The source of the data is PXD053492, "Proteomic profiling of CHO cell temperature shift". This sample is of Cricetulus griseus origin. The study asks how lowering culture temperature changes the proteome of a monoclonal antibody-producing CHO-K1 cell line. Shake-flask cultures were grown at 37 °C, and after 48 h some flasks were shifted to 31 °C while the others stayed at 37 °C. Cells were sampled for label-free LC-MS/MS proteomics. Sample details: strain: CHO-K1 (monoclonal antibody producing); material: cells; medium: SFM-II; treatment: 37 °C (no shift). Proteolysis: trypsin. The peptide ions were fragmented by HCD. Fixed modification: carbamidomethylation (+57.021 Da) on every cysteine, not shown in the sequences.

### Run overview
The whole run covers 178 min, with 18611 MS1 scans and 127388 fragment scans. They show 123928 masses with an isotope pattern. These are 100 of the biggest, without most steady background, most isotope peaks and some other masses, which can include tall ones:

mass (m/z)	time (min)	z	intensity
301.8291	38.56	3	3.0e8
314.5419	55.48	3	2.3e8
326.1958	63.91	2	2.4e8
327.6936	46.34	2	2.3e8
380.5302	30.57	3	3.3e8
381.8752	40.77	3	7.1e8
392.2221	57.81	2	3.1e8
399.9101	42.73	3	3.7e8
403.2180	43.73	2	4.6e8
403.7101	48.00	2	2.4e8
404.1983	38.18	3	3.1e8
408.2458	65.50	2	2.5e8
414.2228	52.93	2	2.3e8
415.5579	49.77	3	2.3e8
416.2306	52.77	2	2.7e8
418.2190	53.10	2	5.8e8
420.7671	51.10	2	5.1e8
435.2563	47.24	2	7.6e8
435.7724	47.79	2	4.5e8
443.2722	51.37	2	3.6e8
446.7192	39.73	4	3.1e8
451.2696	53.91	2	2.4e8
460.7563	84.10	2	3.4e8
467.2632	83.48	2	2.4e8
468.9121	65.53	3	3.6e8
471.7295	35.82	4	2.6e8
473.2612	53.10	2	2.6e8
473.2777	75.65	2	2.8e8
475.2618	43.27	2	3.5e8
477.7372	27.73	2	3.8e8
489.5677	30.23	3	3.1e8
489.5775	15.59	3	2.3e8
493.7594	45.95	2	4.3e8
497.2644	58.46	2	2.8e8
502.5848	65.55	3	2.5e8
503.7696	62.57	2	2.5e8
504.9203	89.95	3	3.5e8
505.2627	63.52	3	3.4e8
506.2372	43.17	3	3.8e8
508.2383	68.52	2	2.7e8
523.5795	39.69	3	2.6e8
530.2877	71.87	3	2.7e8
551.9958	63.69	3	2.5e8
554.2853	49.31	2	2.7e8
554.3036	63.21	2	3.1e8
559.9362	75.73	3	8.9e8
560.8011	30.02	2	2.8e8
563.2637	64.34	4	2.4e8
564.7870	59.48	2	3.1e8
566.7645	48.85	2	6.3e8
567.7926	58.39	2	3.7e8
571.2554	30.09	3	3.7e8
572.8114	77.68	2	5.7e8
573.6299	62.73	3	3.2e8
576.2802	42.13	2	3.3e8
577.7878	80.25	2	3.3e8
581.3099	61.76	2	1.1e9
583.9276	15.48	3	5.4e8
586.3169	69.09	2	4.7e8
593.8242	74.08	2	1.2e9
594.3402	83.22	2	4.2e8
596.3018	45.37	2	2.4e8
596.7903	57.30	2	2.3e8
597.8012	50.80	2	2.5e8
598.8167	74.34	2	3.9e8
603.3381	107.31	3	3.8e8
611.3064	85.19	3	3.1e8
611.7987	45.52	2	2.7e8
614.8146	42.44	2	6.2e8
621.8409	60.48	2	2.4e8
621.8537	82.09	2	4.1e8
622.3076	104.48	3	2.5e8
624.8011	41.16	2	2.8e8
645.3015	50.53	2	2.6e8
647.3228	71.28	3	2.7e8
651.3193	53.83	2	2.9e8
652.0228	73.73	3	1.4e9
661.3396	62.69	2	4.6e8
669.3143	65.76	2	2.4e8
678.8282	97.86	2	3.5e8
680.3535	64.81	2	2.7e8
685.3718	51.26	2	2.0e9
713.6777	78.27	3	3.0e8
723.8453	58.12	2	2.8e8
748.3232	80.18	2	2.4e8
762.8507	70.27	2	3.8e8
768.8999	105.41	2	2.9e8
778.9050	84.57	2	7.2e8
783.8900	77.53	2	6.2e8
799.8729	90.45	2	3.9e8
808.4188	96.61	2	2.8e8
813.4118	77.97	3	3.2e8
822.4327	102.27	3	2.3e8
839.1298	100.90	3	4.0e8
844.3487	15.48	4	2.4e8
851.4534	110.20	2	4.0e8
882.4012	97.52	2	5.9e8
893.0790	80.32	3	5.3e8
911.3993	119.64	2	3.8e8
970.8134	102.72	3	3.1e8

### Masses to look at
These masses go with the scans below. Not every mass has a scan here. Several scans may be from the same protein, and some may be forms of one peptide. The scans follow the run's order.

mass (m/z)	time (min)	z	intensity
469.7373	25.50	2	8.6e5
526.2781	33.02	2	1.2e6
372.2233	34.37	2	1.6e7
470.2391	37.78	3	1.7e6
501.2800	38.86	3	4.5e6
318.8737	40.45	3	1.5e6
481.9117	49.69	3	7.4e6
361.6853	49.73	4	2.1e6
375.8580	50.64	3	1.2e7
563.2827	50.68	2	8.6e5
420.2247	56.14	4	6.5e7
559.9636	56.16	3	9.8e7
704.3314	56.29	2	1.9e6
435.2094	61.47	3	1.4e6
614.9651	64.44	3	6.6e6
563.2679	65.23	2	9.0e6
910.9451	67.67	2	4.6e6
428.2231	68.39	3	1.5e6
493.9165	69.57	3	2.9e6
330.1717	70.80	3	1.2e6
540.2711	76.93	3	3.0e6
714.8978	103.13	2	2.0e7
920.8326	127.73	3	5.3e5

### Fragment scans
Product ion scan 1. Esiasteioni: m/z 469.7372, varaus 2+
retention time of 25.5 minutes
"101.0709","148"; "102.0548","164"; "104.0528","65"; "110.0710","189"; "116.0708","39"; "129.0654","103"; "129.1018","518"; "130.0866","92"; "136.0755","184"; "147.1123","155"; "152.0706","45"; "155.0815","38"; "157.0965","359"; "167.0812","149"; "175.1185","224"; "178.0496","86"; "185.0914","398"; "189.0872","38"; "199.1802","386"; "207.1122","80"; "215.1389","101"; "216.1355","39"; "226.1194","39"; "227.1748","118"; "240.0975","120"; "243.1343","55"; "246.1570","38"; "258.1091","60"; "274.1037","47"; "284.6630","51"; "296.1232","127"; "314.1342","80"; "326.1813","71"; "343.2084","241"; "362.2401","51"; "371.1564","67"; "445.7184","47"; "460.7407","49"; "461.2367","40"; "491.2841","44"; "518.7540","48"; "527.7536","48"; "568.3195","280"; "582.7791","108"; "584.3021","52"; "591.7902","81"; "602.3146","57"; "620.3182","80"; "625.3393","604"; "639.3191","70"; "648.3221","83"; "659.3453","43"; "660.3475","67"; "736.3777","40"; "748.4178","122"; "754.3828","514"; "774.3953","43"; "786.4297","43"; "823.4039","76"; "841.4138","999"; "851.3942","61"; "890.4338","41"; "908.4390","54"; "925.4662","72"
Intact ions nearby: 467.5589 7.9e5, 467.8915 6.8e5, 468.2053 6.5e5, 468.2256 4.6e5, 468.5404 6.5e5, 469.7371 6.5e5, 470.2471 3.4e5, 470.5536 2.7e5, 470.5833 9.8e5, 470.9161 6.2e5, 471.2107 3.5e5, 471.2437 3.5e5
Assignment: PSEGPQPAR (0.99)
Protein: Flavin reductase (NADPH) (Blvrb, A0A8C2MZH1)
Assigned peaks:
101.0709: immonium Q
102.0548: immonium E
155.0815: int(GP)
157.0965: a2
167.0812: b2-18
175.1185: y1
185.0914: b2
226.1194: int(PQ)
246.1570: y2
274.1037: int(SEG)
284.6630: y5^2+
296.1232: b3-18
314.1342: b3
326.1813: y3-17
343.2084: y3
371.1564: b4
568.3195: y5
625.3393: y6
736.3777: y7-18
754.3828: y7
823.4039: y8-18
841.4138: y8

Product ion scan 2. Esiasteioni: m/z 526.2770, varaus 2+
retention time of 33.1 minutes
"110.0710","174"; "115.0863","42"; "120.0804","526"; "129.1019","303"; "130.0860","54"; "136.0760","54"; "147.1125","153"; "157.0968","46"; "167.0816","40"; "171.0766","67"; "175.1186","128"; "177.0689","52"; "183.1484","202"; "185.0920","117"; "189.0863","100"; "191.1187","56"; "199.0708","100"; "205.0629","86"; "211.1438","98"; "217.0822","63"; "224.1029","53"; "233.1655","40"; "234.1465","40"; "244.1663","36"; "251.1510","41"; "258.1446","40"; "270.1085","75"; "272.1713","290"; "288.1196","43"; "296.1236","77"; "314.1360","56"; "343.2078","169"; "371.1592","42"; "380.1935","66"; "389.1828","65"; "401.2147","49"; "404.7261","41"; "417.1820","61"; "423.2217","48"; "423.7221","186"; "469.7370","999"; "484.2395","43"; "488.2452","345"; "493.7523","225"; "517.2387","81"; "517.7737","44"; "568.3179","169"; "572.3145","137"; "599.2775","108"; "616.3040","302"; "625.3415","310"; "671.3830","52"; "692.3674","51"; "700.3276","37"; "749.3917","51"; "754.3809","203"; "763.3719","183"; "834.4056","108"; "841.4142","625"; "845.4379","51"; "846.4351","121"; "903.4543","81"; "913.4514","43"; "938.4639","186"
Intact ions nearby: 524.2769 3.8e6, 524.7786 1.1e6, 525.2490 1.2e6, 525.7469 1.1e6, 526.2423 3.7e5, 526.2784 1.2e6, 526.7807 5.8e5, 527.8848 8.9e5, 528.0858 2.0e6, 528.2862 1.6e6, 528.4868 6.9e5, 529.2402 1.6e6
Relative to scan 1, this peptide measures about 113.08 Da heavier. The peaks in common include scan 1's y1, y3, y5, y6, y7 and y8. Shifted by that mass: scan 1's b4 to 484.2395 (b5 here).
Assignment: LPSEGPQPAR (0.99)
Protein: Flavin reductase (NADPH) (Blvrb, A0A8C2MZH1)
Assigned peaks:
175.1186: y1
183.1484: a2
211.1438: b2
296.1236: int(PSE-18)
314.1360: int(PSE)
343.2078: y3
380.1935: int(GPQP)
469.7370: y9^2+
484.2395: b5
568.3179: y5
625.3415: y6
754.3809: y7
841.4142: y8
938.4639: y9
Likely interfering peptide: ESAFQSEPR/2 at m/z 525.75, with b2 217.0822, y2 272.1713, b3 288.1196, y3 401.2147, y4 488.2452, y5 616.3040, y6 763.3719, y7 834.4056

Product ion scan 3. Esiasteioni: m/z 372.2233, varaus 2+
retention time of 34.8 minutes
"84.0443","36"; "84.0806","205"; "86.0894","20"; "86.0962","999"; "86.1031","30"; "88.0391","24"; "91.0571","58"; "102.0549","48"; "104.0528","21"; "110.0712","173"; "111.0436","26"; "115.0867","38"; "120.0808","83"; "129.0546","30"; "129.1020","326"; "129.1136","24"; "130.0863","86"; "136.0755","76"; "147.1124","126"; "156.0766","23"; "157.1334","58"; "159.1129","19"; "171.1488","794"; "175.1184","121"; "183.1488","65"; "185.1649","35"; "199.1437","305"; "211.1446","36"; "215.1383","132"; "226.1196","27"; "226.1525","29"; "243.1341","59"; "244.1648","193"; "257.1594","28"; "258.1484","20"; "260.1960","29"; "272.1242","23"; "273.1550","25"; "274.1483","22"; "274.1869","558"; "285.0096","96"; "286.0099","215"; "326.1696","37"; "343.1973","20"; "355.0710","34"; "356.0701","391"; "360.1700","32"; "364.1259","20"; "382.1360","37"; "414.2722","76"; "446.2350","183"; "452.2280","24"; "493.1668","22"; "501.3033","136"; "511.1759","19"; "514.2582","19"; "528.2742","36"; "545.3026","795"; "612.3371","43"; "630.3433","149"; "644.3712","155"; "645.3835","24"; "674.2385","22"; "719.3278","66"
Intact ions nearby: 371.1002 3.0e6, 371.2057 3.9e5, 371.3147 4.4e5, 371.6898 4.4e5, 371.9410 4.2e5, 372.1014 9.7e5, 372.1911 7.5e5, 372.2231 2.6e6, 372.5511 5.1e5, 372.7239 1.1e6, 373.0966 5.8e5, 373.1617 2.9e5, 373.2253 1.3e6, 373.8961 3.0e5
Assignment: VVVGDVR (0.99)
Protein: Flavin reductase (NADPH) (Blvrb, A0A8C2MZH1)
Assigned peaks:
88.0391: immonium D
129.1136: immonium R
171.1488: a2
175.1184: y1
199.1437: b2
257.1594: y2-17
272.1242: int(VGD)
273.1550: y5^2+
274.1869: y2
446.2350: y4
528.2742: y5-17
545.3026: y5
644.3712: y6

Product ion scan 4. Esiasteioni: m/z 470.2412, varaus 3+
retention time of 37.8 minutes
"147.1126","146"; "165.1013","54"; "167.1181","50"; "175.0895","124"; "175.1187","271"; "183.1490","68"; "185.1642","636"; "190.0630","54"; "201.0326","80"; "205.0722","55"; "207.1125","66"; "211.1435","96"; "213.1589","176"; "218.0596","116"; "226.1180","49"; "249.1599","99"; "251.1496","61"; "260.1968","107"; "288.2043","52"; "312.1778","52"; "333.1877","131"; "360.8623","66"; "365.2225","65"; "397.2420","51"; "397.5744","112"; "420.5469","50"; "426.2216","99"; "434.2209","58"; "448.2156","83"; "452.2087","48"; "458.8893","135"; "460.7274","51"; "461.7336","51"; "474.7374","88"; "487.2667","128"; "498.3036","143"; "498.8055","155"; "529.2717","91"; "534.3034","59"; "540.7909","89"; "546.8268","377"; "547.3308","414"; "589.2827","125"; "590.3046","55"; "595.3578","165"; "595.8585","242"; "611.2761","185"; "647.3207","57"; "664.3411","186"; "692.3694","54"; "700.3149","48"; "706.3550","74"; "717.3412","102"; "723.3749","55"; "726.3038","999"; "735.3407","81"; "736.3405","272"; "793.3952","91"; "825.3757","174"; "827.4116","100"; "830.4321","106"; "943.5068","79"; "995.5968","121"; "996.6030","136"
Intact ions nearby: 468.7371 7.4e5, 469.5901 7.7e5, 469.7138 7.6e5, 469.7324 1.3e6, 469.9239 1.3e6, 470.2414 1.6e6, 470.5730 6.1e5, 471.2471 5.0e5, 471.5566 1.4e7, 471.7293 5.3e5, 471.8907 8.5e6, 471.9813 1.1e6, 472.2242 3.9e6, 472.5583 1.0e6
Assignment: NDVHLLQYNHR (0.90)
Protein: Galectin (Lgals3, A0A8C2MX39)
Assigned peaks:
175.1187: y1
312.1778: y2
360.8623: y8^3+
426.2216: y3
540.7909: y8^2+
589.2827: y4
692.3694: b6
700.3149: y5-17
717.3412: y5
830.4321: y6
943.5068: y7

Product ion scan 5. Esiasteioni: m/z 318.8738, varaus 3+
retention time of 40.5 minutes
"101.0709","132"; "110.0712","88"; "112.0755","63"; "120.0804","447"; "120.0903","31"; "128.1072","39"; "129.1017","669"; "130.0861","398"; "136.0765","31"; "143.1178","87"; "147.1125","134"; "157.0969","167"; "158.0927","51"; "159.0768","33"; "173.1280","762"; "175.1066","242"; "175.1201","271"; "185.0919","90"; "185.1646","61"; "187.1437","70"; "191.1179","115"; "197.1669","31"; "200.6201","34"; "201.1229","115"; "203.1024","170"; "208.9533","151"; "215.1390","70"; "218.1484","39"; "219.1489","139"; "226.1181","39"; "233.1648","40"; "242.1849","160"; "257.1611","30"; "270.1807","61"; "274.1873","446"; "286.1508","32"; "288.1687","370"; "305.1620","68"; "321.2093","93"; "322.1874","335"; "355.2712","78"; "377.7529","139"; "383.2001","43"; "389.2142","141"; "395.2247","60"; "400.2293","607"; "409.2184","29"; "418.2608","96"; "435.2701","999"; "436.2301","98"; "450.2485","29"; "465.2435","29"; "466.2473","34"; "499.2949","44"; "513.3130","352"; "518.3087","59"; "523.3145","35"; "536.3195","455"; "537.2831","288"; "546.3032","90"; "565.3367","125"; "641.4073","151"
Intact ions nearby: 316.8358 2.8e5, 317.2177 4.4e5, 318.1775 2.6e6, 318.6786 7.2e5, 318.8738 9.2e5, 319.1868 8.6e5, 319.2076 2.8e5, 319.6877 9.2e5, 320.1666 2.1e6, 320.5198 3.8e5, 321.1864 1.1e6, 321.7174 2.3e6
Assignment: TVLKIPQR (0.99)
Protein: Mitochondrial inner membrane protein OXA1L (Oxa1l, G3HRC8)
Assigned peaks:
101.0709: immonium Q
158.0927: y1-17
173.1280: a2
175.1201: y1
200.6201: y3^2+
201.1229: b2
257.1611: y4^2+
286.1508: y2-17
321.2093: y5^2+
355.2712: int(LKI)
377.7529: y6^2+
383.2001: y3-17
400.2293: y3
513.3130: y4
641.4073: y5

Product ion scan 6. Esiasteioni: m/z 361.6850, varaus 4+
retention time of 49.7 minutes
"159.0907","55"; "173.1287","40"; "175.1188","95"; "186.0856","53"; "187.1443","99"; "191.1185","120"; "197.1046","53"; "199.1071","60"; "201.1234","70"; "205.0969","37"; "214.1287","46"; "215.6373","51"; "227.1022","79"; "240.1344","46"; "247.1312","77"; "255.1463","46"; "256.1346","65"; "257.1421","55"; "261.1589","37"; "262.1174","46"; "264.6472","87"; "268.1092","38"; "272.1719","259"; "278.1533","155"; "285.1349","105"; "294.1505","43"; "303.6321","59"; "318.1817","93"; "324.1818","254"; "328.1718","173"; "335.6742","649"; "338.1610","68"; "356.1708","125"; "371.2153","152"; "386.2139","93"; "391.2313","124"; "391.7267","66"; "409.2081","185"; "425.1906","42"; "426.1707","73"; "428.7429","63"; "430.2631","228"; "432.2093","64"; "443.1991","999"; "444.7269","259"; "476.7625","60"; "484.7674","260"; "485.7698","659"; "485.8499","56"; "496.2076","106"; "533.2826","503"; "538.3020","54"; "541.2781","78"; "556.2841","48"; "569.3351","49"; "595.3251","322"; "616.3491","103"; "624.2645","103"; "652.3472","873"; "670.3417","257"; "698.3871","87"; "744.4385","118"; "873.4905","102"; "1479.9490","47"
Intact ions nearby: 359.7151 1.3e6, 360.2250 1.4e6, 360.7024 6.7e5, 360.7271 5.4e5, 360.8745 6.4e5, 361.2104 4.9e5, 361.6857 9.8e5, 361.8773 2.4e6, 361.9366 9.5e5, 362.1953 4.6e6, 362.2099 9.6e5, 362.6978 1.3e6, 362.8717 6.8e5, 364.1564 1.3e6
Assignment: RGNDIAFHFNPR (0.99)
Protein: Galectin (Lgals3, A0A8C2MX39)
Assigned peaks:
175.1188: y1
197.1046: b2-17
214.1287: b2
255.1463: y2-17
272.1719: y2
328.1718: b3
335.6742: y5^2+
356.1708: int(AFH)
386.2139: y3
409.2081: y6^2+
425.1906: b4-18
426.1707: b4-17
443.1991: b4
444.7269: y7^2+
533.2826: y4
556.2841: b5
670.3417: y5

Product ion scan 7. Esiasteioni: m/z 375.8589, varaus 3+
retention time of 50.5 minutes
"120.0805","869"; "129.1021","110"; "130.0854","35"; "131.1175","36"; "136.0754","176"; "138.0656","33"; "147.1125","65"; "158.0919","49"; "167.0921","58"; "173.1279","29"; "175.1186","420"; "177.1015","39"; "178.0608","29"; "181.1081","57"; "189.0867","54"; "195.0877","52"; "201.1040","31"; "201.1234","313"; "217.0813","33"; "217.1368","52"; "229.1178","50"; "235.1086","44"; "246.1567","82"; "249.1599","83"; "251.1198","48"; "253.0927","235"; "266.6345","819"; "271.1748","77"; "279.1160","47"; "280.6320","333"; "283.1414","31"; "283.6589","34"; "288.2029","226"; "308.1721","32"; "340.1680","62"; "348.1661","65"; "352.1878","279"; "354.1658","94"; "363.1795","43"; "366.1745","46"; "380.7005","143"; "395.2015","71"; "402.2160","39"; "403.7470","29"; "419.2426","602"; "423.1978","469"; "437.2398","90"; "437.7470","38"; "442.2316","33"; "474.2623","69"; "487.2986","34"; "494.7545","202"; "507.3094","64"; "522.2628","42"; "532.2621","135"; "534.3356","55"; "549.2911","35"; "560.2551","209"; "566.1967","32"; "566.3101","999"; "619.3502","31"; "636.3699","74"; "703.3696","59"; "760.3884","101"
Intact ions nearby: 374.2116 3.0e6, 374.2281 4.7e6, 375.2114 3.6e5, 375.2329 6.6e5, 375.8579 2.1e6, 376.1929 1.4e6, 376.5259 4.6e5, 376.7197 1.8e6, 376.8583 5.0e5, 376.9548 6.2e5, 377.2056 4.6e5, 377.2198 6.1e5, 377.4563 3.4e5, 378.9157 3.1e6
Assignment: HDLGHFMLR (0.99)
Protein: Flavin reductase (NADPH) (Blvrb, A0A8C2MZH1)
Assigned peaks:
120.0805: immonium F
158.0919: y1-17
167.0921: int(GH-28)
175.1186: y1
195.0877: int(GH)
201.1234: int(DL-28)
229.1178: int(DL)
251.1198: int(FM-28)
253.0927: b2
271.1748: y2-17
279.1160: int(FM)
280.6320: b5^2+
283.6589: y4^2+
288.2029: y2
308.1721: int(LGH)
348.1661: b3-18
352.1878: y5^2+
354.1658: b6^2+
366.1745: b3
380.7005: y6^2+
395.2015: a4
402.2160: y3-17
419.2426: y3
423.1978: b4
437.2398: y7^2+
494.7545: y8^2+
532.2621: a5
560.2551: b5
566.3101: y4
703.3696: y5
760.3884: y6

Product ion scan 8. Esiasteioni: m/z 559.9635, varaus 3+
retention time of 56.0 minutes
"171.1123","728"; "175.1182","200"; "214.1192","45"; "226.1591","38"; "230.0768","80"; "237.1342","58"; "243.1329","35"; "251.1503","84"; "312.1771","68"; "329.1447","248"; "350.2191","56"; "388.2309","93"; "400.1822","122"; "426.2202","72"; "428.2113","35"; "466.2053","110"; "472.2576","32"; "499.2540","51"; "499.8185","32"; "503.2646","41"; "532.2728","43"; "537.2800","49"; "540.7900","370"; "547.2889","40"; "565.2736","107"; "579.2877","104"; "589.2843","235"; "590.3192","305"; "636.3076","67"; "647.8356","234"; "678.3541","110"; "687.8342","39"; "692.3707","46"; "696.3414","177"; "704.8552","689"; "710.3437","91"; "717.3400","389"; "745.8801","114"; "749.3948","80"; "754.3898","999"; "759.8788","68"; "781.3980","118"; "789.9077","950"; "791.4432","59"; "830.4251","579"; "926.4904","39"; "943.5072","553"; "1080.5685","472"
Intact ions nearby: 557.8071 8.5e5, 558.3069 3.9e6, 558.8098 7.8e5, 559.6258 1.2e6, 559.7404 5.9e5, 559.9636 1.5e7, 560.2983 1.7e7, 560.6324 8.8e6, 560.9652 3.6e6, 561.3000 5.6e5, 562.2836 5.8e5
Against scan 4, the neutral mass is about 269.17 Da heavier. The peaks in common include scan 4's y1, y2, y3, y4, y5, y6, y7 and y8^2+.
Assignment: VAVNDVHLLQYNHR (0.99)
Protein: Galectin (Lgals3, A0A8C2MX39)
Assigned peaks:
171.1123: b2
175.1182: y1
214.1192: int(VN)
230.0768: int(ND)
237.1342: int(VH)
251.1503: int(HL)
312.1771: y2
329.1447: int(VND)
350.2191: int(VHL)
400.1822: int(AVND)
426.2202: y3
428.2113: int(VNDV)
466.2053: int(NDVH)
472.2576: y7^2+
499.2540: b5
503.2646: y12^3+
532.2728: y8-17^2+
540.7900: y8^2+
589.2843: y4
590.3192: y9^2+
647.8356: y10^2+
696.3414: y11-17^2+
704.8552: y11^2+
717.3400: y5
745.8801: y12-17^2+
754.3898: y12^2+
781.3980: y13-17^2+
789.9077: y13^2+
830.4251: y6
926.4904: y7-17
943.5072: y7
1080.5685: y8

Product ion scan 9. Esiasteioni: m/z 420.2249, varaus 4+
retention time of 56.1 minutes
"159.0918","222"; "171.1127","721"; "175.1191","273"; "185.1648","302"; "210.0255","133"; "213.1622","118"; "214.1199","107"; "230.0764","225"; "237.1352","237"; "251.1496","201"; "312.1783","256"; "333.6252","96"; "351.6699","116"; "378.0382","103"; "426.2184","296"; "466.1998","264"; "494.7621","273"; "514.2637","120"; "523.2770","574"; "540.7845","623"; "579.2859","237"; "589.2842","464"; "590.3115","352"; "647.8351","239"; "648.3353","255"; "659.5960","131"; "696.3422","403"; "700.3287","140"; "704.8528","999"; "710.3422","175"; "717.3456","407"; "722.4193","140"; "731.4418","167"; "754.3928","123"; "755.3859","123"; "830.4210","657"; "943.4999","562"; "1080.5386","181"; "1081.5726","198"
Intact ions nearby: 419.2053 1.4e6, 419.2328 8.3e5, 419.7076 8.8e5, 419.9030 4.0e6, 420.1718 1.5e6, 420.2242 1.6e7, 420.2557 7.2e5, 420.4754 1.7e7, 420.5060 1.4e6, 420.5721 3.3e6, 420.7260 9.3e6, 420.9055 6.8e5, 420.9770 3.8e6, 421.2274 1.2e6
Same neutral mass as scan 8, in a different charge state and at about the same time. The peaks in common include scan 8's y5, y6, y7, y8^2+, y9^2+, y10^2+, y11^2+ and y12^2+.
Assignment: VAVNDVHLLQYNHR (0.99)
Protein: Galectin (Lgals3, A0A8C2MX39)
Assigned peaks:
171.1127: b2
175.1191: y1
214.1199: int(VN)
230.0764: int(ND)
237.1352: int(VH)
251.1496: int(HL)
312.1783: y2
426.2184: y3
540.7845: y8^2+
589.2842: y4
590.3115: y9^2+
647.8351: y10^2+
648.3353: y10^2+ 13C
696.3422: y11-17^2+
700.3287: y5-17
704.8528: y11^2+
717.3456: y5
754.3928: y12^2+
830.4210: y6
943.4999: y7

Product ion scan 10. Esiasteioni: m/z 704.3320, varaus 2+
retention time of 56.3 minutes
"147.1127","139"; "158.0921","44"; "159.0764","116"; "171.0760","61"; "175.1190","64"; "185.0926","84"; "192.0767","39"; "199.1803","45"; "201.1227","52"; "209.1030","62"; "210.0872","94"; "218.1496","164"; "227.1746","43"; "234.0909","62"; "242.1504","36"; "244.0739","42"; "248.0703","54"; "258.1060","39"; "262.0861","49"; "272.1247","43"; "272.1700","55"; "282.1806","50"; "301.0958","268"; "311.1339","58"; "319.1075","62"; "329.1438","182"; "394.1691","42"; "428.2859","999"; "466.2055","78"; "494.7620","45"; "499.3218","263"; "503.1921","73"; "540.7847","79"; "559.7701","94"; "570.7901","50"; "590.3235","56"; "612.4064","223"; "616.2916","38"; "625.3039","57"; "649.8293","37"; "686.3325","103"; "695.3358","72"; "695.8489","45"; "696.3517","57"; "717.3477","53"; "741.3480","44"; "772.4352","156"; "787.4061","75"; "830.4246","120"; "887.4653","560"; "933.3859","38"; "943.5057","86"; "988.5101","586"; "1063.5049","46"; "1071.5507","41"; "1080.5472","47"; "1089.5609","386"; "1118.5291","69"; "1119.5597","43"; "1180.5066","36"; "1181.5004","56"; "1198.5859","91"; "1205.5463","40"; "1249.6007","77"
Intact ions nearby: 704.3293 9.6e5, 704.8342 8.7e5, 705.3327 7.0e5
Assignment: ASCTTDCLAPLAK (0.99)
Protein: glyceraldehyde-3-phosphate dehydrogenase (phosphorylating) (I79_016405, G3HZA8)
Assigned peaks:
147.1127: y1
159.0764: b2
201.1227: y2-17
218.1496: y2
234.0909: int(CT-28)
244.0739: int(CT-18)
248.0703: int(SC)
262.0861: int(CT)
282.1806: int(LAP)
301.0958: b3-18
319.1075: b3
428.2859: y4
494.7620: y9^2+
499.3218: y5
503.1921: b5-18
612.4064: y6
616.2916: y11-18^2+
625.3039: y11^2+
695.3358: precursor-18^2+
772.4352: y7
887.4653: y8
988.5101: y9
1071.5507: y10-18
1089.5609: y10
1249.6007: y11

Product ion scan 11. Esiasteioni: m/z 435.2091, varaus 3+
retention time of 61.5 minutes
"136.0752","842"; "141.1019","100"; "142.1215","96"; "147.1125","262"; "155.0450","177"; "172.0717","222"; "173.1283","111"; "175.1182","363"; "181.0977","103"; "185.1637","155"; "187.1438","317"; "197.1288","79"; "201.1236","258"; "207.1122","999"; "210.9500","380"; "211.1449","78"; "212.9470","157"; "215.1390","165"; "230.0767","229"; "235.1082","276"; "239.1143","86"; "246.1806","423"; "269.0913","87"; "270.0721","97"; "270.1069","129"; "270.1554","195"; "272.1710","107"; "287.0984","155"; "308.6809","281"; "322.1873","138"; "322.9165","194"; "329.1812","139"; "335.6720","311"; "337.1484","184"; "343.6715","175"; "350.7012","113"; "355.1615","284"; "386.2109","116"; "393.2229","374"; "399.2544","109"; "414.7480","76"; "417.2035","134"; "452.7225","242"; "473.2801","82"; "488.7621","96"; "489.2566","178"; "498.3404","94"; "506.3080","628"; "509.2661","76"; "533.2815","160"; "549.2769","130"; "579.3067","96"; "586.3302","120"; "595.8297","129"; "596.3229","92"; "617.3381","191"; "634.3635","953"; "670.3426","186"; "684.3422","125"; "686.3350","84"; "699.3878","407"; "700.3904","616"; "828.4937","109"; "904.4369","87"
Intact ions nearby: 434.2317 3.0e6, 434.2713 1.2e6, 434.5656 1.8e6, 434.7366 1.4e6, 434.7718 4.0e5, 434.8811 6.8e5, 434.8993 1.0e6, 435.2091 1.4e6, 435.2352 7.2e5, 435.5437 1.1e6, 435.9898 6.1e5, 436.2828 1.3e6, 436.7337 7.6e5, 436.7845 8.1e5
Compared with scan 6, this peptide measures about 140.11 Da lighter. The peaks in common include scan 6's y1, y2, y3 and y4.
Assignment: GNDIAFH[Oxidation]FNPR (0.70)
Protein: Galectin (Lgals3, A0A8C2MX39), if the peptide is right
Assigned peaks:
155.0450: b2-17
172.0717: b2
175.1182: y1
269.0913: b3-18
270.0721: b3-17
272.1710: y2
287.0984: b3
343.6715: y5^2+
386.2109: y3
417.2035: y6^2+
452.7225: y7^2+
509.2661: y8^2+
533.2815: y4
686.3350: y5
904.4369: y7

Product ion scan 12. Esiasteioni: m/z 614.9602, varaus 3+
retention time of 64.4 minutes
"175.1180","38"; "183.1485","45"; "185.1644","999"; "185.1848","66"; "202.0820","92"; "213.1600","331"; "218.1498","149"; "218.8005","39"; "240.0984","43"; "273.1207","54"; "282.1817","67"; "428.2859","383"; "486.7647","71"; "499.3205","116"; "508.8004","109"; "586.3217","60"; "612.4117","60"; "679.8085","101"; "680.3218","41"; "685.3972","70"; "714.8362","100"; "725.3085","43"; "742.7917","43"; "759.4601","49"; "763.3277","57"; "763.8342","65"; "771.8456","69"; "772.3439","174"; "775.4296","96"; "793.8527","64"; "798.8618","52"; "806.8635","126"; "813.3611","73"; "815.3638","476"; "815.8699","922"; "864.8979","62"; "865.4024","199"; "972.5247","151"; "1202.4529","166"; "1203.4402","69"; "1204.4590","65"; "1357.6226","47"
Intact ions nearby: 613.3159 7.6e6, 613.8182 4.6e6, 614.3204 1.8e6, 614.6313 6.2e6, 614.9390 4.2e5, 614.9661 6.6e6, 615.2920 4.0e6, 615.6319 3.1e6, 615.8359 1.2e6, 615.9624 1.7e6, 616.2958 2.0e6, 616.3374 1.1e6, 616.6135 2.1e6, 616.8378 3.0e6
Relative to scan 10, this peptide measures about 435.21 Da heavier. Shared peaks include that scan's y2, y4, y5 and y6.
Assignment: IVSNASCTTDCLAPLAK + a sodium ion in place of a proton (+21.982 Da) (site open) (0.90)
Protein: glyceraldehyde-3-phosphate dehydrogenase (phosphorylating) (I79_016405, G3HZA8)
Assigned peaks:
185.1644: a2
202.0820: int(SN)
213.1600: b2
218.1498: y2
273.1207: int(SNA)
282.1817: b3-18
428.2859: y4
499.3205: y5
612.4117: y6
679.8085: y12^2+
763.3277: y14-18^2+
763.8342: y14-17^2+
772.3439: y14^2+
806.8635: y15-18^2+
815.3638: b8-18
815.8699: y15^2+
865.4024: y16^2+

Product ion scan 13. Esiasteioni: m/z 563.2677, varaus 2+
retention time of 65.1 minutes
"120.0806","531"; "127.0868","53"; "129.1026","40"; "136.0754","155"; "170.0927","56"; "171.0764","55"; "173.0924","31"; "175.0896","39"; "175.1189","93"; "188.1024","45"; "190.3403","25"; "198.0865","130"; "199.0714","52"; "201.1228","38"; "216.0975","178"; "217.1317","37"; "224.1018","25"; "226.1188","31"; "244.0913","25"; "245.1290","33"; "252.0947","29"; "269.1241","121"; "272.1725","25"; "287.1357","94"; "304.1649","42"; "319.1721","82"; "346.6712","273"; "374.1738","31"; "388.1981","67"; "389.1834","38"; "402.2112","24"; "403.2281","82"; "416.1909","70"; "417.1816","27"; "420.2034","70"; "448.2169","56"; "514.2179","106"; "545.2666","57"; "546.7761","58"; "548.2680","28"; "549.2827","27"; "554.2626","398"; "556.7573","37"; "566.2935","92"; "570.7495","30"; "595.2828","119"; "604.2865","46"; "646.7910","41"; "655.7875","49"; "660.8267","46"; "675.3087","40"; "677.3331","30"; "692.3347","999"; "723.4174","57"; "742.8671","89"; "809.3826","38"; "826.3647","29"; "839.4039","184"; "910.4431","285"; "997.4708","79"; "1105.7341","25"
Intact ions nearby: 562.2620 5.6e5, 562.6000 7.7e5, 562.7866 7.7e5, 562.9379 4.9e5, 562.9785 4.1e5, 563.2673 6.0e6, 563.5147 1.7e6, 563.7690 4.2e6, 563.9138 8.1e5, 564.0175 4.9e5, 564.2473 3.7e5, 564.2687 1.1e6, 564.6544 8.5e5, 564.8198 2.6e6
Assignment: QSAFPFESGR (0.99)
Protein: Galectin (Lgals3, A0A8C2MX39)
Assigned peaks:
120.0806: immonium F
175.1189: y1
188.1024: a2
198.0865: b2-18
199.0714: b2-17
216.0975: b2
217.1317: int(FP-28)
245.1290: int(FP)
269.1241: b3-18
287.1357: b3
319.1721: y3
346.6712: y6^2+
374.1738: int(PFE)
416.1909: b4-18
420.2034: y7^2+
448.2169: y4
554.2626: precursor-18^2+
595.2828: y5
675.3087: y6-17
692.3347: y6
839.4039: y7
910.4431: y8
997.4708: y9

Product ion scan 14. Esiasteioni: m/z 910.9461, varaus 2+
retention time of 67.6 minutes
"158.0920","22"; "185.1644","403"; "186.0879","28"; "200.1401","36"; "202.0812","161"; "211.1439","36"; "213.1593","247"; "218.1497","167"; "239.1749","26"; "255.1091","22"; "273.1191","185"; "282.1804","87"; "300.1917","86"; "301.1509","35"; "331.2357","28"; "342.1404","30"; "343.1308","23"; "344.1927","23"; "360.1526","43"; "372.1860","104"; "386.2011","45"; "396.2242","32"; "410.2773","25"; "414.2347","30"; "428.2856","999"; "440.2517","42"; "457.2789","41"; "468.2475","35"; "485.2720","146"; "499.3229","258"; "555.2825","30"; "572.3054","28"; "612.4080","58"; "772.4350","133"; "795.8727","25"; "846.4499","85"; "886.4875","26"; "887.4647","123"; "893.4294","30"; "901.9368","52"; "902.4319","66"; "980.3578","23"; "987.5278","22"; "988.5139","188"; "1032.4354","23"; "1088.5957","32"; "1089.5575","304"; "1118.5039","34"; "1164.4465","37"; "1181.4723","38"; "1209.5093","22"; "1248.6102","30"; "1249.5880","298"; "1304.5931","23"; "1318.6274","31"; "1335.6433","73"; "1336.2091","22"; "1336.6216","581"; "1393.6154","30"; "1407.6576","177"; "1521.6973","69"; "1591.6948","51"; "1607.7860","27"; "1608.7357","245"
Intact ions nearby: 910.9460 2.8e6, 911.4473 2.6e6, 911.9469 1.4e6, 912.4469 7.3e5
Against scan 12, this peptide measures about 21.98 Da lighter. Shared peaks include that scan's b2, y2, y4, y5 and y6.
Assignment: IVSNASCTTDCLAPLAK (0.99)
Protein: glyceraldehyde-3-phosphate dehydrogenase (phosphorylating) (I79_016405, G3HZA8)
Assigned peaks:
158.0920: int(NA-28)
185.1644: a2
186.0879: int(NA)
200.1401: y2-18
202.0812: int(SN)
211.1439: int(PL)
213.1593: b2
218.1497: y2
255.1091: int(SNA-18)
273.1191: int(SNA)
282.1804: b3-18
300.1917: b3
301.1509: int(VSN)
331.2357: y3
360.1526: int(SNAS)
372.1860: int(VSNA)
396.2242: b4-18
410.2773: y4-18
414.2347: b4
428.2856: y4
457.2789: a5
468.2475: b5-17
485.2720: b5
499.3229: y5
555.2825: b6-17
572.3054: b6
612.4080: y6
772.4350: y7
795.8727: y15-18^2+
887.4647: y8
901.9368: precursor-18^2+
902.4319: precursor-17^2+
988.5139: y9
1032.4354: b10-17
1089.5575: y10
1249.5880: y11
1336.6216: y12
1393.6154: b13
1407.6576: y13
1521.6973: y14
1591.6948: y15-17
1608.7357: y15

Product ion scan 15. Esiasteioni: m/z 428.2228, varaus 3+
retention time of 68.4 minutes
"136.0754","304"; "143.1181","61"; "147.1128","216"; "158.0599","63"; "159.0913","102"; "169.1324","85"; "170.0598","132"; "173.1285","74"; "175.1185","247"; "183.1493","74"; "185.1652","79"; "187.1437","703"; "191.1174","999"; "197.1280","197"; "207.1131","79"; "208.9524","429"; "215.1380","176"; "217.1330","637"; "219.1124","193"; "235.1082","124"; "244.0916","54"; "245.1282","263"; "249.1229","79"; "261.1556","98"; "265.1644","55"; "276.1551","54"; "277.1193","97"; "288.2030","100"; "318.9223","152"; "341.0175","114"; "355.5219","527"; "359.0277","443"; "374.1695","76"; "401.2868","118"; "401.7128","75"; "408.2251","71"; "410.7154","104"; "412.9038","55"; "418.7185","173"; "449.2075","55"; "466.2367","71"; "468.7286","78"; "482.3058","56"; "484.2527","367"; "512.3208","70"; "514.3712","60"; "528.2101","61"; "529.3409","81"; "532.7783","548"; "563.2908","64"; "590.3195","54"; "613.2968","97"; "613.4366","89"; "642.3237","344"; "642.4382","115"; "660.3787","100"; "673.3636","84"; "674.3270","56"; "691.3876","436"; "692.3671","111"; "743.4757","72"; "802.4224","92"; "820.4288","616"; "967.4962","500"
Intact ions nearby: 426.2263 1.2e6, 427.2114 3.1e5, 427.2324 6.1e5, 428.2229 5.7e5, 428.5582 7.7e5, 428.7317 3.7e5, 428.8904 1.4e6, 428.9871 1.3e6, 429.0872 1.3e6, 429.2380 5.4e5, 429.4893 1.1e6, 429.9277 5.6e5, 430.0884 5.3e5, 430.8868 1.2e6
Assignment: AFPFESGRPFK (0.99)
Protein: Galectin (Lgals3, A0A8C2MX39)
Assigned peaks:
147.1128: y1
191.1174: a2
219.1124: b2
355.5219: y9^3+
374.1695: int(PFE)
401.7128: y7-18^2+
410.7154: y7^2+
484.2527: y8^2+
532.7783: y9^2+
674.3270: int(PFESGR)
691.3876: y6
802.4224: y7-18
820.4288: y7
967.4962: y8

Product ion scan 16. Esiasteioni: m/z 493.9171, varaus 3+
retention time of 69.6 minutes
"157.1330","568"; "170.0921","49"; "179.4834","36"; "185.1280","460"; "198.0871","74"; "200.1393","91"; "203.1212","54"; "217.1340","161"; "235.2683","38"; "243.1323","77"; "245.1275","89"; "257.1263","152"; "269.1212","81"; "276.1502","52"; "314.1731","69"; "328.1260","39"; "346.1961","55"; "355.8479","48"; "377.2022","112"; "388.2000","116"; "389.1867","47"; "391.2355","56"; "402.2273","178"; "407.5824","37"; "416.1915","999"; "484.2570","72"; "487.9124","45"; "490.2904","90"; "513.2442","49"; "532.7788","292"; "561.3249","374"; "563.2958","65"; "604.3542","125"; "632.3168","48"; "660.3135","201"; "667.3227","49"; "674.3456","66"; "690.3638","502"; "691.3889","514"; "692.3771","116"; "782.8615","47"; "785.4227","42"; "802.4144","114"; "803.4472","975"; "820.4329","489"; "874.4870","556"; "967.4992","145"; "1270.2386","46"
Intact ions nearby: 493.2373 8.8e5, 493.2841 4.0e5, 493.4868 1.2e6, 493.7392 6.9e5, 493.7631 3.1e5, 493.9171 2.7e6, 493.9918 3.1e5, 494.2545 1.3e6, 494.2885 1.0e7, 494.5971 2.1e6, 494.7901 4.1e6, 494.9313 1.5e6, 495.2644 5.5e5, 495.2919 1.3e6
Against scan 15, the neutral mass is about 197.08 Da heavier. The peaks in common include that scan's y6, y7, y8, y8^2+ and y9^2+. Shifted by that mass: that scan's b2 to 416.1915 (b4 here).
Assignment: QS[Dehydrated]AFPFESGRPFK (0.85)
Protein: Galectin (Lgals3, A0A8C2MX39)
Assigned peaks:
170.0921: a2
198.0871: b2
269.1212: b3
346.1961: y6^2+
388.2000: a4
391.2355: y3
416.1915: b4
484.2570: y8^2+
487.9124: precursor-18^3+
513.2442: b5
532.7788: y9^2+
604.3542: y5
632.3168: a6
660.3135: b6
667.3227: b12^2+
691.3889: y6
802.4144: y7-18
820.4329: y7
967.4992: y8

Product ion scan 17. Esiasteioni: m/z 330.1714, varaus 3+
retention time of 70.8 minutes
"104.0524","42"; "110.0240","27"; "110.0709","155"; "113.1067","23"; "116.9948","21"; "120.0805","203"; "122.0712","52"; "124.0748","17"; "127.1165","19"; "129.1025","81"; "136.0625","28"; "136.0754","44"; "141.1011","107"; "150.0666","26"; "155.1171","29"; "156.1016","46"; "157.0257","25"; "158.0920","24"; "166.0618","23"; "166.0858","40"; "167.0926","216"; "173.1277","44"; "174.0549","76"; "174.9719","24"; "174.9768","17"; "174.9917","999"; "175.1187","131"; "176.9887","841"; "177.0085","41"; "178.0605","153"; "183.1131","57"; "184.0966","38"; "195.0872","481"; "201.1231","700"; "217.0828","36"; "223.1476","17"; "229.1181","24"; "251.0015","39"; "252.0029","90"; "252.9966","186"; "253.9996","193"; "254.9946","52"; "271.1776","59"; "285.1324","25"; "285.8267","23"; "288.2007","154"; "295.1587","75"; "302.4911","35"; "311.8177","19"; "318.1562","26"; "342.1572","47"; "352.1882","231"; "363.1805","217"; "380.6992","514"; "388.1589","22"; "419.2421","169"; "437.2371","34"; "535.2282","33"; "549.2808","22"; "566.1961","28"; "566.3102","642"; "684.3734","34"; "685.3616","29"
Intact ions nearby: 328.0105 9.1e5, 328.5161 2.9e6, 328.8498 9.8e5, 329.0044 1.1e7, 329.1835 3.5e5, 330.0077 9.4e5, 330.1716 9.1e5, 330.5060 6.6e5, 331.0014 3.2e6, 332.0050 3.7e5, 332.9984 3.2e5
Compared with scan 7, the neutral mass is about 137.06 Da lighter. Shared peaks include scan 7's y1, y2, y3, y4, y5^2+, y6^2+ and y7^2+. Shifted by that mass: that scan's b3 to 229.1181 (b2 here).
Assignment: DLGHFMLR (0.99)
Protein: Flavin reductase (NADPH) (Blvrb, A0A8C2MZH1)
Assigned peaks:
104.0524: immonium M
110.0709: immonium H
120.0805: immonium F
158.0920: y1-17
175.1187: y1
201.1231: a2
229.1181: b2
271.1776: y2-17
288.2007: y2
342.1572: int(GHF)
352.1882: y5^2+
380.6992: y6^2+
419.2421: y3
437.2371: y7^2+
549.2808: y4-17
566.3102: y4

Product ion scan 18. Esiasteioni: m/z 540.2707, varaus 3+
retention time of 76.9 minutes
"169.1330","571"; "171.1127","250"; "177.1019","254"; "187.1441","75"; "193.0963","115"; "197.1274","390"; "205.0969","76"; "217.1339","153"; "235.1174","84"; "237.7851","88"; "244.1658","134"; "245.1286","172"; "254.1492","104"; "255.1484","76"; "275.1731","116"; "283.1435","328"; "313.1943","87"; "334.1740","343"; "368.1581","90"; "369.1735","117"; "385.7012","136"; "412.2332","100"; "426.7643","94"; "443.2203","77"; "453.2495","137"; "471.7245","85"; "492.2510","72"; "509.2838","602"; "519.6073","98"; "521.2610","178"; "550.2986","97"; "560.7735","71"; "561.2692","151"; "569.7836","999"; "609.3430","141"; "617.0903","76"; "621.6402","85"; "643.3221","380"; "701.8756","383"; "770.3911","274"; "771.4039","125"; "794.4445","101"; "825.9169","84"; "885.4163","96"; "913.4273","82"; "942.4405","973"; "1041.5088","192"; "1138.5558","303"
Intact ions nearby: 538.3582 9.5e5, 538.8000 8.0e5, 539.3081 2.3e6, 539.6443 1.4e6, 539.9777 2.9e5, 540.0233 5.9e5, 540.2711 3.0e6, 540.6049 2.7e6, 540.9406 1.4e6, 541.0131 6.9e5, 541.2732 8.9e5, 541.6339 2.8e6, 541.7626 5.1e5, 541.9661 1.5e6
Assignment: unknown

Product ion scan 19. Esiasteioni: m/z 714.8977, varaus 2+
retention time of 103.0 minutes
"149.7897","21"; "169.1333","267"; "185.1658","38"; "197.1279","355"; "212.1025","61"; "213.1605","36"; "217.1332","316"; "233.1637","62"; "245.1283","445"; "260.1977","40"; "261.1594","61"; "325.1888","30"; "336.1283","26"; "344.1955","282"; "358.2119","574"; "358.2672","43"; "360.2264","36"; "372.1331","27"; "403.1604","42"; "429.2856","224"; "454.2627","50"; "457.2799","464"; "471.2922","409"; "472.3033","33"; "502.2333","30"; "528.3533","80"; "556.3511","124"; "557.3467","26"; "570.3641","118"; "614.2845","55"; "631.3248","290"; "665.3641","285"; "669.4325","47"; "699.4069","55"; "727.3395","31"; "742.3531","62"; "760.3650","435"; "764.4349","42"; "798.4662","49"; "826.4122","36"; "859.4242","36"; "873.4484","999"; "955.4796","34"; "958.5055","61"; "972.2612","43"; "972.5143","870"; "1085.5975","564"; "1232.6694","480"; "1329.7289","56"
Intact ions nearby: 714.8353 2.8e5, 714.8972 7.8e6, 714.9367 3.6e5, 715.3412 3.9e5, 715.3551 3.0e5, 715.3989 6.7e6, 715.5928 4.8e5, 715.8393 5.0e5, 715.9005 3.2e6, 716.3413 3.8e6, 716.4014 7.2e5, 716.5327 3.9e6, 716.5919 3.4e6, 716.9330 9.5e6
Assignment: VPFLVLECPNLK (0.99)
Protein: Oligosaccharyltransferase complex subunit (Ostc, A0A8C2LXK8)
Assigned peaks:
169.1333: a2
185.1658: int(LV-28)
197.1279: b2
212.1025: int(PN)
213.1605: int(LV)
217.1332: int(PF-28)
233.1637: int(FL-28)
245.1283: int(PF)
260.1977: y2
261.1594: int(FL)
325.1888: int(PNL)
344.1955: b3
358.2119: int(PFL)
360.2264: int(FLV)
372.1331: int(CPN)
429.2856: a4
454.2627: y4-17
457.2799: b4
471.2922: y4
502.2333: int(VLEC)
528.3533: a5
556.3511: b5
570.3641: int(PFLVL)
631.3248: y5
665.3641: y11^2+
669.4325: b6
699.4069: int(PFLVLE)
742.3531: y6-18
760.3650: y6
873.4484: y7
958.5055: b8
972.5143: y8
1085.5975: y9
1232.6694: y10
1329.7289: y11

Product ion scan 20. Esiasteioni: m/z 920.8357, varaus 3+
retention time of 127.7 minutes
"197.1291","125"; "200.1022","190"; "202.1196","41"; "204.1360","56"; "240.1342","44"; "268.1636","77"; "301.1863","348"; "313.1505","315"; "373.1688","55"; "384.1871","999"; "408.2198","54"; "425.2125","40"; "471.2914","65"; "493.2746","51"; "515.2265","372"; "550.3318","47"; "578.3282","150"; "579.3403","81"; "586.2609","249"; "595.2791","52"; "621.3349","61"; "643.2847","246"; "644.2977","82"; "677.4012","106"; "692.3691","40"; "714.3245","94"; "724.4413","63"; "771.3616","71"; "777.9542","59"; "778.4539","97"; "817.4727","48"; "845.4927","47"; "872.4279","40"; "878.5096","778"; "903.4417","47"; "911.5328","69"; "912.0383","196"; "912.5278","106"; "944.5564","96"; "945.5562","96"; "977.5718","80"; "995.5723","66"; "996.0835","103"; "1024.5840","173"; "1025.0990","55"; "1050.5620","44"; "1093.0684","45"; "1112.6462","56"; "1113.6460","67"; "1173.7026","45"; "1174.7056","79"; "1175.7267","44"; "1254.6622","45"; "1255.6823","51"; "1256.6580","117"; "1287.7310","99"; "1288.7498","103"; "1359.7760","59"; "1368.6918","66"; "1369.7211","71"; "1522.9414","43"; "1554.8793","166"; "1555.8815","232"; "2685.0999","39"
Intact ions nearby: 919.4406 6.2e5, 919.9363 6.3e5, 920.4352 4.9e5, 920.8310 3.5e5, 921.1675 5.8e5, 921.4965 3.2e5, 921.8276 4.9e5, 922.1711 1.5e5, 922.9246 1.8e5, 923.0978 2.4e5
Assignment: [Acetyl]-AAQAMAGAGPAPGLPVAGGPVVPGPGVGLPGK (0.99)
Protein: RNA-binding protein 42 (A0A8C2MHS8)
Assigned peaks:
197.1291: int(PV)
200.1022: int(AQ)
204.1360: y2
268.1636: int(PGL)
301.1863: y3
313.1505: b3
384.1871: b4
408.2198: int(PGPGV)
471.2914: y5
515.2265: b5
586.2609: b6
643.2847: b7
714.3245: b8
724.4413: y8
777.9542: y18^2+
778.4539: y18^2+ 13C
878.5096: y10
911.5328: y21^2+
977.5718: y11
995.5723: y23^2+
1173.7026: y13
1287.7310: y15
1554.8793: y18
1555.8815: y18 13C

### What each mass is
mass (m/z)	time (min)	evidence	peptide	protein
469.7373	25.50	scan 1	PSEGPQPAR	Blvrb
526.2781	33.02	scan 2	LPSEGPQPAR	Blvrb
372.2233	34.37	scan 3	VVVGDVR	Blvrb
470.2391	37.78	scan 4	NDVHLLQYNHR	Lgals3
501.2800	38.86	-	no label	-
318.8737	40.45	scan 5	TVLKIPQR	Oxa1l
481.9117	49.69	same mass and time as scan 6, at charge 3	RGNDIAFHFNPR	Lgals3
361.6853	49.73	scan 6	RGNDIAFHFNPR	Lgals3
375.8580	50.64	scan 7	HDLGHFMLR	Blvrb
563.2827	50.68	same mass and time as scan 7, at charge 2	HDLGHFMLR	Blvrb
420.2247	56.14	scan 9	VAVNDVHLLQYNHR	Lgals3
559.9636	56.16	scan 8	VAVNDVHLLQYNHR	Lgals3
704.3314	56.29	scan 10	ASCTTDCLAPLAK	glyceraldehyde-3-phosphate dehydrogenase (phosphorylating) (G3HZA8)
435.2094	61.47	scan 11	GNDIAFH[Oxidation]FNPR (uncertain)	Lgals3, if the peptide is right
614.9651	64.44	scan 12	IVSNASCTTDCLAPLAK plus a sodium ion in place of a proton (+21.982 Da), site not determined	glyceraldehyde-3-phosphate dehydrogenase (phosphorylating) (G3HZA8)
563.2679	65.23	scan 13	QSAFPFESGR	Lgals3
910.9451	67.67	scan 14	IVSNASCTTDCLAPLAK	glyceraldehyde-3-phosphate dehydrogenase (phosphorylating) (G3HZA8)
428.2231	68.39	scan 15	AFPFESGRPFK	Lgals3
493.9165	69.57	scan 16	QS[Dehydrated]AFPFESGRPFK	Lgals3
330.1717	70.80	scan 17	DLGHFMLR	Blvrb
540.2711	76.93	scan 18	no label	-
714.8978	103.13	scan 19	VPFLVLECPNLK	Ostc
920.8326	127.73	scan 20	[Acetyl]-AAQAMAGAGPAPGLPVAGGPVVPGPGVGLPGK	RNA-binding protein 42 (A0A8C2MHS8)

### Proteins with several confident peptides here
- Scans 1, 2, 3, 7 and 17: 5 peptides of Flavin reductase (NADPH) (Blvrb, A0A8C2MZH1). These scans cover residues 40-56 and 179-187 of its 206 residues.
- Scans 4, 6, 8, 9, 13, 15 and 16: 6 peptides of Galectin (Lgals3, A0A8C2MX39). These scans cover residues 162-173, 198-210 and 222-235 of its 261 residues. Scan 11 may belong here too.
- Scans 10, 12 and 14: 2 peptides of glyceraldehyde-3-phosphate dehydrogenase (phosphorylating) (I79_016405, G3HZA8). These scans cover residues 17-33 of its 206 residues.